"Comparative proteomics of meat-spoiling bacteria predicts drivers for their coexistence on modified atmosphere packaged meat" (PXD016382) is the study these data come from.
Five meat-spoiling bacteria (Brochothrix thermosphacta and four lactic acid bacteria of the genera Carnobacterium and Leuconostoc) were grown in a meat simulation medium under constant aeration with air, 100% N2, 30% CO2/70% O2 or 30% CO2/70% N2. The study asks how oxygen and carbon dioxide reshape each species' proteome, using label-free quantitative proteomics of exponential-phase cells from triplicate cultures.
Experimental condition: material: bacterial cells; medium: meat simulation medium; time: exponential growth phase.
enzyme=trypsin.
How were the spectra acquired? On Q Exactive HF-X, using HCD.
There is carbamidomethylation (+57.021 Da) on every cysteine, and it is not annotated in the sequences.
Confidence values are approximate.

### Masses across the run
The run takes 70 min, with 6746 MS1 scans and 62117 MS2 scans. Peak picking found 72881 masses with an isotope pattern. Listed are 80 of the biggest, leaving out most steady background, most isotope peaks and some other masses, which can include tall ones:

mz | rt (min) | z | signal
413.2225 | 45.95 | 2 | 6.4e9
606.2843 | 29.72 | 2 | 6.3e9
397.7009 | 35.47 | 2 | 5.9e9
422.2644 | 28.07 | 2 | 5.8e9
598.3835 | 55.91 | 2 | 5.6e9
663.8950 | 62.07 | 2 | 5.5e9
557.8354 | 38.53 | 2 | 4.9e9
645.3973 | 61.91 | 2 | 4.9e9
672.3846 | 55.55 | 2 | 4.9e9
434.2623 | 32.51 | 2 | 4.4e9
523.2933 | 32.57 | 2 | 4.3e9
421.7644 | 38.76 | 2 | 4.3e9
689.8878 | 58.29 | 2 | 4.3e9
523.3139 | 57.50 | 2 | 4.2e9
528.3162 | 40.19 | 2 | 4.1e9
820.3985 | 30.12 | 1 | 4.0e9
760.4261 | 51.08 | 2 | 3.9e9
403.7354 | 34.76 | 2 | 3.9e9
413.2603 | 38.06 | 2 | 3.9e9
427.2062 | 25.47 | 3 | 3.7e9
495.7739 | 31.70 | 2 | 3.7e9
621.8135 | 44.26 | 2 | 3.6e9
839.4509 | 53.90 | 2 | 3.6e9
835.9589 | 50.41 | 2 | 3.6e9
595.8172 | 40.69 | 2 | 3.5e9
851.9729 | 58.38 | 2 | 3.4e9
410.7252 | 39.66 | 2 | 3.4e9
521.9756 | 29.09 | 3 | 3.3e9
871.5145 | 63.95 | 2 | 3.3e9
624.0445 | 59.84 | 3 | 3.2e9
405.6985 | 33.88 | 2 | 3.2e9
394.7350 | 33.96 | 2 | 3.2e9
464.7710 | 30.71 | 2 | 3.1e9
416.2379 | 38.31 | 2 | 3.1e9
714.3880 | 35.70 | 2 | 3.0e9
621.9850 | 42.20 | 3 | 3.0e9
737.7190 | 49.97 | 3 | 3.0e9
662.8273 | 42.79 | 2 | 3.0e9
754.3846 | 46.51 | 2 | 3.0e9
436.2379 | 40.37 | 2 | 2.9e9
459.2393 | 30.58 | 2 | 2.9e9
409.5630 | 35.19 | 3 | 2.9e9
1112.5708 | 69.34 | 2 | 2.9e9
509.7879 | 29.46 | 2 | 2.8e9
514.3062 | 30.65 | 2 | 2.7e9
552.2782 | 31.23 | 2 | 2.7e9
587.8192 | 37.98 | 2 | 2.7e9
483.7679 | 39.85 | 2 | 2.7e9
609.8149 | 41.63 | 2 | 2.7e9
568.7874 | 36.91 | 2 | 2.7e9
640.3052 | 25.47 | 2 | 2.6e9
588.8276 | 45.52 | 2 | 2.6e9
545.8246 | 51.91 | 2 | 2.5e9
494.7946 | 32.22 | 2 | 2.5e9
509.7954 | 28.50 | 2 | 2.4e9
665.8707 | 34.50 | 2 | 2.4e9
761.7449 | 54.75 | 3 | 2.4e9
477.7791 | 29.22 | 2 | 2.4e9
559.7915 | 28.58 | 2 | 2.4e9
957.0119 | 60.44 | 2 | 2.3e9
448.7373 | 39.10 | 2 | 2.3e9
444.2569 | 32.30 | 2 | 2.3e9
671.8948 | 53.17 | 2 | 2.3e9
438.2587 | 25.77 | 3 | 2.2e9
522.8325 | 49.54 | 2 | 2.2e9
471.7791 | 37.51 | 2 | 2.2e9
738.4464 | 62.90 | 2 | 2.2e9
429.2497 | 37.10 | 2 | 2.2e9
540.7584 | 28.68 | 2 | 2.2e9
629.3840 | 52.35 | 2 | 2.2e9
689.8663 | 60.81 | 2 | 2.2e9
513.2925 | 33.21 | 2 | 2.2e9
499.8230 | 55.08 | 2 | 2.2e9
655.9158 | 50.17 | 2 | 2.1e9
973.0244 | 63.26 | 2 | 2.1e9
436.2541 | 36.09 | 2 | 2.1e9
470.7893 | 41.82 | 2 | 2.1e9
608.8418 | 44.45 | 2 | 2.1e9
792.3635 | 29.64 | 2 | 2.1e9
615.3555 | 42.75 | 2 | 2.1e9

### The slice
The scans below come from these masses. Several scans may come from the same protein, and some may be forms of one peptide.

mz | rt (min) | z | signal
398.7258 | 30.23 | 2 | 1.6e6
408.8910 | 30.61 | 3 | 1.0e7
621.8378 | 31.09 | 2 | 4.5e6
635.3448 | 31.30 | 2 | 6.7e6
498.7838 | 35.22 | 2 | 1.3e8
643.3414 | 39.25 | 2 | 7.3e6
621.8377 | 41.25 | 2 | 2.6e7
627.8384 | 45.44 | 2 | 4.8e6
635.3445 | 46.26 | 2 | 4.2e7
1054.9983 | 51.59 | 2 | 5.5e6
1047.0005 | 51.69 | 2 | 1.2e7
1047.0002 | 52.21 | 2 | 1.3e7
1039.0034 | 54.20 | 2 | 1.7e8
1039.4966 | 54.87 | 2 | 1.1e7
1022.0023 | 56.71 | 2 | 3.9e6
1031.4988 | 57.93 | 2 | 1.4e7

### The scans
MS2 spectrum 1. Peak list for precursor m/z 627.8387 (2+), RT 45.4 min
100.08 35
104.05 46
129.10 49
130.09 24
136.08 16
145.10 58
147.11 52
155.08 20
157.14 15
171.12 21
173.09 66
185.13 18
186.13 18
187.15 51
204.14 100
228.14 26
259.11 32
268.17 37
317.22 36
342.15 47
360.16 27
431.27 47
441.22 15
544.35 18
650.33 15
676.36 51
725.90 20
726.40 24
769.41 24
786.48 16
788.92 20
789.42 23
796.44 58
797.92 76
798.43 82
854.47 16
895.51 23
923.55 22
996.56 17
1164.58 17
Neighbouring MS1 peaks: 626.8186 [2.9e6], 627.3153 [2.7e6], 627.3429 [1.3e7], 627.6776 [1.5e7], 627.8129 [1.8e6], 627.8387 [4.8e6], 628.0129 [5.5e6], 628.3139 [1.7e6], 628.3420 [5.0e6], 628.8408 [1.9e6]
Fragment assignments: 100.08 a1, 104.05 immonium M, 129.10 y1-H2O, 130.09 y1-NH3, 147.11 y1, 259.11 b2, 342.15 b3-H2O, 360.16 b3, 441.22 b4-H2O, 796.44 y7, 895.51 y8, 996.56 y9
Best hit: (+27.99)-VMTVGDHQLVK
Conf.: 0.40
Competing matches: another sequence or form (0.60)
From: Glyceraldehyde-3-phosphate dehydrogenase (gap, A0A2R7ZY66), if the peptide is right

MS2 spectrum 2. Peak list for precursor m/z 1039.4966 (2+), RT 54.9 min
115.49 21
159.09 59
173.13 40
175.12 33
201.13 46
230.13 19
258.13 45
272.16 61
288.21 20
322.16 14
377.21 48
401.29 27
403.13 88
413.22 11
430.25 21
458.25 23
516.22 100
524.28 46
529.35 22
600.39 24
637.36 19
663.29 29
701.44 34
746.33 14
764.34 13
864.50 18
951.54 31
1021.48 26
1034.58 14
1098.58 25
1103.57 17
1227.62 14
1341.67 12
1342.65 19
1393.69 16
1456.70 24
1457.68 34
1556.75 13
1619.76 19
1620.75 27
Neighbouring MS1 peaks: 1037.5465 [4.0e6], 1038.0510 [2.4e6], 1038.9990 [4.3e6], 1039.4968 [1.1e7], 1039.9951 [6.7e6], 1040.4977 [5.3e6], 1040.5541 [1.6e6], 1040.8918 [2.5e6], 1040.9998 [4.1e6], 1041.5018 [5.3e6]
Fragment assignments: 159.09 immonium W, 173.13 a2, 175.12 y1, 201.13 b2, 230.13 AW-CO internal, 258.13 AW internal, 272.16 b3, 288.21 y2, 401.29 y3, 430.25 a4, 458.25 b4, 529.35 y4, 600.39 y5, 701.44 y6, 864.50 y7, 951.54 y8, 1034.58 y9-CH4SO, 1098.58 y9, 1227.62 y10, 1342.65 y11, 1457.68 y12, 1556.75 y13-CH4SO, 1620.75 y13
Best hit: TVAWYDN(+0.98)EM(+15.99)SYTAQLIR
Conf.: 0.75
Competing matches: TVAWYDNEM(+15.99)SYTAQLIR isolated at M+1 (0.25)
The 1 Da shift has two readings: isotope or deamidation.
From: Glyceraldehyde-3-phosphate dehydrogenase (gap, A0A2R7ZY66)

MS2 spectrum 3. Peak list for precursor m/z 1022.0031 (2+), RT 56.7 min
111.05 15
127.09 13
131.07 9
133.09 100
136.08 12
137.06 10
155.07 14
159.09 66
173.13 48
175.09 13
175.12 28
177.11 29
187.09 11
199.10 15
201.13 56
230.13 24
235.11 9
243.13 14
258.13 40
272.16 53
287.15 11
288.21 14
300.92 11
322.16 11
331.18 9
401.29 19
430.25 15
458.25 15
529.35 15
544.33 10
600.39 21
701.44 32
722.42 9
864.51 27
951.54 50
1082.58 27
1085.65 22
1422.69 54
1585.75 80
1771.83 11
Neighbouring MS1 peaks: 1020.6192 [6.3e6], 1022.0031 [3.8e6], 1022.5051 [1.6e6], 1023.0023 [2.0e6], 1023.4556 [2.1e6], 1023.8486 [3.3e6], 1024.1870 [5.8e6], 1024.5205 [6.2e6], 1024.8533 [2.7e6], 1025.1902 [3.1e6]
Fragment assignments: 136.08 immonium Y, 159.09 immonium W, 173.13 a2, 175.12 y1, 201.13 b2, 230.13 AW-CO internal, 258.13 AW internal, 272.16 b3, 288.21 y2, 401.29 y3, 430.25 a4, 458.25 b4, 529.35 y4, 600.39 y5, 701.44 y6, 864.51 y7, 951.54 y8, 1082.58 y9, 1422.69 y12, 1585.75 y13, 1771.83 y14
Best hit: TVAWYD(-18.01)NEMSYTAQLIR
Conf.: 0.60
Competing matches: TVAWYDNE(-18.01)MSYTAQLIR (0.30)
Localization is not certain.
From: Glyceraldehyde-3-phosphate dehydrogenase (gap, A0A2R7ZY66)

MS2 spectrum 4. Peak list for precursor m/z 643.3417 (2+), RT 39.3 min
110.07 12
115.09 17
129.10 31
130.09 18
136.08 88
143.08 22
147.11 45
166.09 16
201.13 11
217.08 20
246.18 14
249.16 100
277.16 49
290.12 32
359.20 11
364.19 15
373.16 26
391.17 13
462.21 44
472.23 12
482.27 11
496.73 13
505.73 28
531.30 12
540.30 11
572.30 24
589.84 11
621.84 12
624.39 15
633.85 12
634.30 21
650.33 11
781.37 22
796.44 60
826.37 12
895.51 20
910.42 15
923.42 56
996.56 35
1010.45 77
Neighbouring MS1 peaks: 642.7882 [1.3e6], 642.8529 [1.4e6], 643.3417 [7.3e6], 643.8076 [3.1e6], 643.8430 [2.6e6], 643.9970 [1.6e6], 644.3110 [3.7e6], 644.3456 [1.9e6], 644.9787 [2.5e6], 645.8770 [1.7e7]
Fragment assignments: 110.07 immonium H, 115.09 a1, 129.10 y1-H2O, 130.09 y1-NH3, 143.08 b1, 147.11 y1, 246.18 y2, 290.12 b2, 373.16 b3-H2O, 391.17 b3, 472.23 b4-H2O, 540.30 y10-CH4SO++, 572.30 y10++, 624.39 y5, 796.44 y7, 895.51 y8, 996.56 y9
Best hit: (+43.01)-VM(+15.99)TVGDHQLVK
Conf.: 0.90
Competing matches: none close
From: Glyceraldehyde-3-phosphate dehydrogenase (gap, A0A2R7ZY66)

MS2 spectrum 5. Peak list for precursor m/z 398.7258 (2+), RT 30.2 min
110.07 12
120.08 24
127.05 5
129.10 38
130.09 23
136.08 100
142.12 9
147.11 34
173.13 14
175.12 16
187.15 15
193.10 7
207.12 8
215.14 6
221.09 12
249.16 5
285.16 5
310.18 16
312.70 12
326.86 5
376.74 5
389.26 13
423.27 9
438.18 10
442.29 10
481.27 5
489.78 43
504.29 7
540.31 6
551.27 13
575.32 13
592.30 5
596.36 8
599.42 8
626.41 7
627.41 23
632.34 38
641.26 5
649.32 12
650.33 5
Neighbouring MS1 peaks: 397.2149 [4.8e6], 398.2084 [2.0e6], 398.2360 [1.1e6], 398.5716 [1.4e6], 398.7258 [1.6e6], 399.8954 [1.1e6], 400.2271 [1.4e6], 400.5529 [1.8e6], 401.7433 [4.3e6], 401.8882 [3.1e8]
Fragment assignments: 110.07 immonium H, 129.10 y1-H2O, 130.09 y1-NH3, 147.11 y1, 312.70 y5++, 438.18 b4, 551.27 b5, 650.33 b6
Best hit: GDHQLVK
Conf.: 0.95
Competing matches: none close
From: Glyceraldehyde-3-phosphate dehydrogenase (gap, A0A2R7ZY66)

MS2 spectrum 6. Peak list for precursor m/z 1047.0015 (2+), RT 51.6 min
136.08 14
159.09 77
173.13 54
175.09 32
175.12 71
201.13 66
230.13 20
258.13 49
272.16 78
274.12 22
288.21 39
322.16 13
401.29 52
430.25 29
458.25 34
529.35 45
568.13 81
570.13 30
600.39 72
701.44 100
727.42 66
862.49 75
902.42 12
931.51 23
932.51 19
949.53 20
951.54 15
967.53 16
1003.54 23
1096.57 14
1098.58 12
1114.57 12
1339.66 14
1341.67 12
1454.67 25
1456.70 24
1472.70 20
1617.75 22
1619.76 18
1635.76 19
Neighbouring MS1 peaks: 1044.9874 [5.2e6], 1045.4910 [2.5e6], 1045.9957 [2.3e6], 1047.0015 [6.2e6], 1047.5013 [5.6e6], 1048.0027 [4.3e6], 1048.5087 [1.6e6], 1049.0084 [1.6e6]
Fragment assignments: 136.08 immonium Y, 159.09 immonium W, 173.13 a2, 175.12 y1, 201.13 b2, 230.13 AW-CO internal, 258.13 AW internal, 272.16 b3, 288.21 y2, 401.29 y3, 430.25 a4, 458.25 b4, 529.35 y4, 600.39 y5, 701.44 y6, 902.42 y14-H2O++, 951.54 y8, 1096.57 y9-H2O, 1114.57 y9, 1339.66 y11-H2O, 1454.67 y12-H2O, 1472.70 y12, 1617.75 y13-H2O, 1635.76 y13
Best hit: TVAWYDNEM(+31.99)SYTAQLIR
Conf.: 0.90
Competing matches: none close
From: Glyceraldehyde-3-phosphate dehydrogenase (gap, A0A2R7ZY66)

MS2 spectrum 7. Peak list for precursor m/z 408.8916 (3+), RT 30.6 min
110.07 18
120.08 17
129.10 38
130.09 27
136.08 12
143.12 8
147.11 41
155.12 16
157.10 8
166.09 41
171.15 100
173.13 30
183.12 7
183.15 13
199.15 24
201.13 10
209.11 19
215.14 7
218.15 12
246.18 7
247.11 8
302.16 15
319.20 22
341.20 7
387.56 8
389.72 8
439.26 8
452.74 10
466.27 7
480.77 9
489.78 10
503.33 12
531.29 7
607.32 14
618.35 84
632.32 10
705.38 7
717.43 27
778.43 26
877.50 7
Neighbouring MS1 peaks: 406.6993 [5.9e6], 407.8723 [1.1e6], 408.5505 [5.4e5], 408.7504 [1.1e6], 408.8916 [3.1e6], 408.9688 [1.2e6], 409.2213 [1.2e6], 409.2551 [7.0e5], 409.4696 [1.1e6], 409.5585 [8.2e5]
Fragment assignments: 110.07 immonium H, 129.10 y1-H2O, 130.09 y1-NH3, 147.11 y1, 183.12 b2-CH4SO, 246.18 y2, 247.11 b2, 387.56 precursor-CH4SO+++, 389.72 y7++, 439.26 y8++, 480.77 y9-H2O++, 489.78 y9++, 778.43 y7, 877.50 y8
Best hit: VM(+15.99)TVGD(-18.01)HQLVK
Conf.: 0.85
Competing matches: another sequence or form (0.15)
From: Glyceraldehyde-3-phosphate dehydrogenase (gap, A0A2R7ZY66)

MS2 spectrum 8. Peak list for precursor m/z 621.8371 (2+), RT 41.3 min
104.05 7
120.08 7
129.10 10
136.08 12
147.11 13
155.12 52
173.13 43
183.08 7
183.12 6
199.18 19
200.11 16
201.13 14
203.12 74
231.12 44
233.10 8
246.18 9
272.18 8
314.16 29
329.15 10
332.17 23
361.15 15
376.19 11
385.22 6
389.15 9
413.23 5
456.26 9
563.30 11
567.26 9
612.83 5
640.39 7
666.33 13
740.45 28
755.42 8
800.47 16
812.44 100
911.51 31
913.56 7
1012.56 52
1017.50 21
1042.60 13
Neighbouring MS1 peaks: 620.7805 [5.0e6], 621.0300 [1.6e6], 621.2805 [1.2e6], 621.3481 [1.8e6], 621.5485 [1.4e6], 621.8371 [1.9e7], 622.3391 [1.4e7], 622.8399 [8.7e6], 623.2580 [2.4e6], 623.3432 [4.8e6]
Fragment assignments: 104.05 immonium M, 129.10 y1-H2O, 147.11 y1, 173.13 TV-CO internal, 183.12 TV-H2O internal, 201.13 TV internal, 203.12 a2, 231.12 b2, 233.10 MT internal, 246.18 y2, 314.16 b3-H2O, 332.17 b3, 413.23 b4-H2O, 456.26 y8++, 563.30 y10-H2O++, 612.83 precursor-H2O++, 640.39 y5, 755.42 y6, 812.44 y7, 911.51 y8, 1012.56 y9
Best hit: VMTVGDH(+15.99)QLVK
Conf.: 0.70
Competing matches: another sequence or form (0.30)
From: Glyceraldehyde-3-phosphate dehydrogenase (gap, A0A2R7ZY66), if the peptide is right

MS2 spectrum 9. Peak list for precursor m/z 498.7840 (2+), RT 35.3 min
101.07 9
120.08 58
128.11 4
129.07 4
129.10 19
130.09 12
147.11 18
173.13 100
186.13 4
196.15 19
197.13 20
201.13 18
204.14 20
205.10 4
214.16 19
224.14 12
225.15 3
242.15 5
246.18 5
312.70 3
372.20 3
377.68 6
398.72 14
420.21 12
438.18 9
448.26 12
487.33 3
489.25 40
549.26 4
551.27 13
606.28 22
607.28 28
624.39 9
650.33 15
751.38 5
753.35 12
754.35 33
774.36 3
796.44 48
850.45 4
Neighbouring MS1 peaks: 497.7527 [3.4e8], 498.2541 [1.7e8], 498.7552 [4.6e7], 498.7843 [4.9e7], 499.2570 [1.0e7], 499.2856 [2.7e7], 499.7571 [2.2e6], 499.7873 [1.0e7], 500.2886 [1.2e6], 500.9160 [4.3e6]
Compared with scan 5, this peptide measures about 200.12 Da heavier. The peaks in common include scan 5's y1 and y5++. Moved by the same mass: scan 5's b5 to 751.38 (b7 here), b6 to 850.45 (b8 here).
Fragment assignments: 101.07 immonium Q, 129.10 y1-H2O, 130.09 y1-NH3, 147.11 y1, 173.13 a2, 201.13 b2, 246.18 y2, 312.70 y5++, 398.72 y7++, 438.18 GDHQ internal, 448.26 y8++, 487.33 y4, 624.39 y5, 751.38 b7, 796.44 y7, 850.45 b8
Best hit: TVGDHQLVK
Conf.: 0.99
Competing matches: none close
From: Glyceraldehyde-3-phosphate dehydrogenase (gap, A0A2R7ZY66)

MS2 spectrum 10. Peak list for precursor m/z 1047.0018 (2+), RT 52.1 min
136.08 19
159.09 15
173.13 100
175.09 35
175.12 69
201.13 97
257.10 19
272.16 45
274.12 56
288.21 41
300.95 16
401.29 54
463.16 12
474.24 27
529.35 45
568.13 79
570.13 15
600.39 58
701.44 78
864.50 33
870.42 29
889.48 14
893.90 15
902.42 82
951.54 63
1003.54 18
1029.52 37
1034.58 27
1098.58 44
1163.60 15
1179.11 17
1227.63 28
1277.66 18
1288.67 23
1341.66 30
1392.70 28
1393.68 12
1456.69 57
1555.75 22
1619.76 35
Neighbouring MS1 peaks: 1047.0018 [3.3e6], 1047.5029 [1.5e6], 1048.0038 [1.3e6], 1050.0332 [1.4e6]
The same precursor as scan 6 and at about the same time. A modification may sit on another residue here, which would move the fragments between the two sites. The peaks in common include that scan's b3, y1, y2, y3, y4, y5, y6 and y8.
Fragment assignments: 136.08 immonium Y, 159.09 immonium W, 173.13 a2, 175.12 y1, 201.13 b2, 272.16 b3, 274.12 AW(+15.99) internal, 288.21 y2, 401.29 y3, 474.24 b4, 529.35 y4, 600.39 y5, 701.44 y6, 864.50 y7, 902.42 y14-H2O++, 951.54 y8, 1034.58 y9-CH4SO, 1098.58 y9, 1227.63 y10, 1277.66 y11-CH4SO, 1341.66 y11, 1392.70 y12-CH4SO, 1456.69 y12, 1555.75 y13-CH4SO, 1619.76 y13
Best hit: TVAW(+15.99)YDNEM(+15.99)SYTAQLIR
Conf.: 0.90
Competing matches: none close
From: Glyceraldehyde-3-phosphate dehydrogenase (gap, A0A2R7ZY66)

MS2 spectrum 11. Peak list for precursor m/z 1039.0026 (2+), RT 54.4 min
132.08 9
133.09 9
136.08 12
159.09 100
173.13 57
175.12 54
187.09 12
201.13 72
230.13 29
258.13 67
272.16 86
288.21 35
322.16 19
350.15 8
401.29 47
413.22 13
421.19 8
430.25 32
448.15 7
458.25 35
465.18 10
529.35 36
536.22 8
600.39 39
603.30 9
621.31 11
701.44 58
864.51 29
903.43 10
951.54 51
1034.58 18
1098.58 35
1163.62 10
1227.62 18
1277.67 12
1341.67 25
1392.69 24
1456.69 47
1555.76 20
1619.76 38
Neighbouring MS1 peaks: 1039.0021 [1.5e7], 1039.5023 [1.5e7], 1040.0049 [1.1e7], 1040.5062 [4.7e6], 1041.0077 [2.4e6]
Against scan 10, this peptide measures about 16.00 Da lighter. Shared peaks include that scan's y6, y7, y8, y9, y10, y11, y12 and y13. Moved by the same mass: that scan's b4 to 458.25.
Fragment assignments: 136.08 immonium Y, 159.09 immonium W, 173.13 a2, 175.12 y1, 201.13 b2, 230.13 AW-CO internal, 258.13 AW internal, 272.16 b3, 288.21 y2, 322.16 WY-CO internal, 350.15 WY internal, 401.29 y3, 421.19 AWY internal, 430.25 a4, 458.25 b4, 465.18 WYD internal, 529.35 y4, 536.22 AWYD internal, 600.39 y5, 603.30 b5-H2O, 621.31 b5, 701.44 y6, 864.51 y7, 903.43 y14++, 951.54 y8, 1034.58 y9-CH4SO, 1098.58 y9, 1163.62 y10-CH4SO, 1227.62 y10, 1277.67 y11-CH4SO, 1341.67 y11, 1392.69 y12-CH4SO, 1456.69 y12, 1555.76 y13-CH4SO, 1619.76 y13
Best hit: TVAWYDNEM(+15.99)SYTAQLIR
Conf.: 0.99
Competing matches: none close
From: Glyceraldehyde-3-phosphate dehydrogenase (gap, A0A2R7ZY66)

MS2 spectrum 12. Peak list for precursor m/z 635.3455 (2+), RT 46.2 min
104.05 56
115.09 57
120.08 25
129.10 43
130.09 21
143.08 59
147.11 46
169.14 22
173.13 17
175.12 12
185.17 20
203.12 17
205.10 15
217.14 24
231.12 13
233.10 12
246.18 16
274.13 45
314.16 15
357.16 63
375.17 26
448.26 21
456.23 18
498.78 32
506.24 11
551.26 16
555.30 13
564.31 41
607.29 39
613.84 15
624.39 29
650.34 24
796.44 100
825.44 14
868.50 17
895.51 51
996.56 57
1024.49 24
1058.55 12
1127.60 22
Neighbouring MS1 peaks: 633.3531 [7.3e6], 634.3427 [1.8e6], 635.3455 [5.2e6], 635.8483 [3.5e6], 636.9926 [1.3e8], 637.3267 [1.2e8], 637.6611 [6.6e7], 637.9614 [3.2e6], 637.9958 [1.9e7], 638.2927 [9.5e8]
Relative to scan 4, this peptide measures about 15.99 Da lighter. Shared peaks include that scan's b1, y1, y2, y5, y7, y8 and y9. Moved by the same mass, divided by the ion's charge: that scan's b2 to 274.13, b3 to 375.17, y10++ to 564.31.
Fragment assignments: 104.05 immonium M, 115.09 a1, 129.10 y1-H2O, 130.09 y1-NH3, 143.08 b1, 147.11 y1, 205.10 MT-CO internal, 233.10 MT internal, 246.18 y2, 274.13 b2, 357.16 b3-H2O, 375.17 b3, 448.26 y8++, 456.23 b4-H2O, 498.78 y9++, 555.30 y10-H2O++, 564.31 y10++, 624.39 y5, 796.44 y7, 895.51 y8, 996.56 y9, 1127.60 y10
Best hit: (+43.01)-VMTVGDHQLVK
Conf.: 0.90
Competing matches: none close
From: Glyceraldehyde-3-phosphate dehydrogenase (gap, A0A2R7ZY66)

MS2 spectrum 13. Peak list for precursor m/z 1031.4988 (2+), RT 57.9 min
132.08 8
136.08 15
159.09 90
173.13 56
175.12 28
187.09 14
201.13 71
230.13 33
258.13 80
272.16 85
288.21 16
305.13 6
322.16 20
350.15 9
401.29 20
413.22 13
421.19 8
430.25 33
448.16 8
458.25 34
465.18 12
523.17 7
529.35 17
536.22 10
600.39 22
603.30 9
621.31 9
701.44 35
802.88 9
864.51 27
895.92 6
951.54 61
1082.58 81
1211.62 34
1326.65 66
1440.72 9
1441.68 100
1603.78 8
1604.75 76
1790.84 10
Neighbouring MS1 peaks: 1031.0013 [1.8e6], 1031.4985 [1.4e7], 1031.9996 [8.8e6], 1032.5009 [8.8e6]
Compared with scan 11, the neutral mass is about 15.01 Da lighter. Recurring here: scan 11's y1, y2, y3, y4, y5, y6, y7 and y8. Moved by the same mass, divided by the ion's charge: scan 11's y11 to 1326.65, y12 to 1441.68, y13 to 1604.75, y14++ to 895.92.
Fragment assignments: 136.08 immonium Y, 159.09 immonium W, 173.13 a2, 175.12 y1, 201.13 b2, 230.13 AW-CO internal, 258.13 AW internal, 272.16 b3, 288.21 y2, 322.16 WY-CO internal, 350.15 WY internal, 401.29 y3, 421.19 AWY internal, 430.25 a4, 458.25 b4, 465.18 WYD internal, 523.17 YDN(+0.98)E internal, 529.35 y4, 536.22 AWYD internal, 600.39 y5, 603.30 b5-H2O, 621.31 b5, 701.44 y6, 802.88 y13++, 864.51 y7, 895.92 y14++, 951.54 y8, 1082.58 y9, 1211.62 y10, 1326.65 y11, 1441.68 y12, 1604.75 y13, 1790.84 y14
Best hit: TVAWYDN(+0.98)EMSYTAQLIR
Conf.: 0.99
Competing matches: none close
From: Glyceraldehyde-3-phosphate dehydrogenase (gap, A0A2R7ZY66)

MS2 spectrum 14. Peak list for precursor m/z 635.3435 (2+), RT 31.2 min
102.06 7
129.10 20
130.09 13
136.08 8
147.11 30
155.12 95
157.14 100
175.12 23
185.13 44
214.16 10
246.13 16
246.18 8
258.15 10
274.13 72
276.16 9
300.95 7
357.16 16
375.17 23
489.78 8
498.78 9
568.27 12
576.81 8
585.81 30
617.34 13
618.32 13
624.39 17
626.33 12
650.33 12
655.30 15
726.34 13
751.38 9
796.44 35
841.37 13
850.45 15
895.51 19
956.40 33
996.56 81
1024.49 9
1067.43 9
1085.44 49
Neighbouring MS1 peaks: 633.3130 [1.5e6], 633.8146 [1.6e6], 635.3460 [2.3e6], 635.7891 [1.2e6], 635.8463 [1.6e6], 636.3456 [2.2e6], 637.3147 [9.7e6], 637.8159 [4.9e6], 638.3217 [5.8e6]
Fragment assignments: none
Best hit: unidentified

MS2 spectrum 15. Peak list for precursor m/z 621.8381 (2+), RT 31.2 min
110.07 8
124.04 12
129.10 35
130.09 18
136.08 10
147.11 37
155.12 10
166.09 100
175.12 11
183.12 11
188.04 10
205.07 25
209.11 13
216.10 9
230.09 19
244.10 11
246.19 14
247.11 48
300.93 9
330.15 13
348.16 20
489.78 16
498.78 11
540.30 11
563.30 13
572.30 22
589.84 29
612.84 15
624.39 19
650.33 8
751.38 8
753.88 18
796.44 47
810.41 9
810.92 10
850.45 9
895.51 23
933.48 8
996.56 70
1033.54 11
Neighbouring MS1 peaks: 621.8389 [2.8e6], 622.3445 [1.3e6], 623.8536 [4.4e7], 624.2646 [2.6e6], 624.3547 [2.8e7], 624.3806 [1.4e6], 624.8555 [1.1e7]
Compared with scan 7, this peptide measures about 18.01 Da heavier. The peaks in common include scan 7's b2, y1 and y2. Shifted by that mass, divided by the ion's charge: that scan's y7 to 796.44, y8 to 895.51, y9++ to 498.78.
Fragment assignments: 110.07 immonium H, 129.10 y1-H2O, 130.09 y1-NH3, 147.11 y1, 183.12 b2-CH4SO, 246.19 y2, 247.11 b2, 330.15 b3-H2O, 348.16 b3, 489.78 y9-H2O++, 498.78 y9++, 540.30 y10-CH4SO++, 563.30 y10-H2O++, 572.30 y10++, 589.84 precursor-CH4SO++, 612.84 precursor-H2O++, 624.39 y5, 796.44 y7, 895.51 y8, 996.56 y9
Best hit: VM(+15.99)TVGDHQLVK
Conf.: 0.99
Competing matches: none close
From: Glyceraldehyde-3-phosphate dehydrogenase (gap, A0A2R7ZY66)

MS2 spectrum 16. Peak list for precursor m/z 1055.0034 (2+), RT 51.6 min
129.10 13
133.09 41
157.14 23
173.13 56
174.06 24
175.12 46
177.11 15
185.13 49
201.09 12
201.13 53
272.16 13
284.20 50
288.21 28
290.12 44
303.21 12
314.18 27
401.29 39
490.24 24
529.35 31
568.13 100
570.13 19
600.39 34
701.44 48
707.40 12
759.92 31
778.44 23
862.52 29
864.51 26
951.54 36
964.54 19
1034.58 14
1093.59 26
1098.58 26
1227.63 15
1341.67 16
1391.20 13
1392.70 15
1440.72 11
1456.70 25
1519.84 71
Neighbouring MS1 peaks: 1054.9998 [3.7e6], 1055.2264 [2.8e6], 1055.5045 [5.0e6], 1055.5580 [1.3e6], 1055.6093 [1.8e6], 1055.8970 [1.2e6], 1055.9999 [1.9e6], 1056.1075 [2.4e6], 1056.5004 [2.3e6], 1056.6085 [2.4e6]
Compared with scan 10, this peptide measures about 16.00 Da heavier. Shared peaks include scan 10's y5, y6, y7, y8, y9, y10, y11 and y12. Moved by the same mass: scan 10's b4 to 490.24.
Fragment assignments: 173.13 a2, 175.12 y1, 201.13 b2, 272.16 b3, 288.21 y2, 290.12 AW(+31.99) internal, 401.29 y3, 490.24 b4, 529.35 y4, 600.39 y5, 701.44 y6, 864.51 y7, 951.54 y8, 1034.58 y9-CH4SO, 1098.58 y9, 1227.63 y10, 1341.67 y11, 1392.70 y12-CH4SO, 1456.70 y12
Best hit: TVAW(+31.99)YDNEM(+15.99)SYTAQLIR
Conf.: 0.90
Competing matches: none close
From: Glyceraldehyde-3-phosphate dehydrogenase (gap, A0A2R7ZY66)

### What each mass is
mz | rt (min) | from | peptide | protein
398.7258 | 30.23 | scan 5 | GDHQLVK | gap
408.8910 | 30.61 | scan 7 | VM(+15.99)TVGD(-18.01)HQLVK | gap
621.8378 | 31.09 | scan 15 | VM(+15.99)TVGDHQLVK | gap
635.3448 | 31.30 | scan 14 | unassigned | -
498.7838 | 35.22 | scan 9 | TVGDHQLVK | gap
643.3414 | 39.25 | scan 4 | (+43.01)-VM(+15.99)TVGDHQLVK | gap
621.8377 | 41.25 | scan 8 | VMTVGDH(+15.99)QLVK (uncertain) | gap, if the peptide is right
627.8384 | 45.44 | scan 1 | (+27.99)-VMTVGDHQLVK (only a guess) | gap, if the peptide is right
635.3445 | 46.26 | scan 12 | (+43.01)-VMTVGDHQLVK | gap
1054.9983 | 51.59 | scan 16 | TVAW(+31.99)YDNEM(+15.99)SYTAQLIR | gap
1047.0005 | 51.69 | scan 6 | TVAWYDNEM(+31.99)SYTAQLIR | gap
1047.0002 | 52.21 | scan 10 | TVAW(+15.99)YDNEM(+15.99)SYTAQLIR | gap
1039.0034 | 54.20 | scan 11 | TVAWYDNEM(+15.99)SYTAQLIR | gap
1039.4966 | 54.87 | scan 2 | TVAWYDN(+0.98)EM(+15.99)SYTAQLIR (uncertain) | gap
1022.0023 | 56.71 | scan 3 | TVAWYD(-18.01)NEMSYTAQLIR (site uncertain) | gap
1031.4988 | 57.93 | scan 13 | TVAWYDN(+0.98)EMSYTAQLIR | gap

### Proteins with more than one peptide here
- Scans 2, 3, 4, 5, 6, 7, 9, 10, 11, 12, 13, 15 and 16: 4 peptides of Glyceraldehyde-3-phosphate dehydrogenase (gap, A0A2R7ZY66). These scans cover residues 298-325 of its 334 residues. Scans 1 and 8 may belong here too.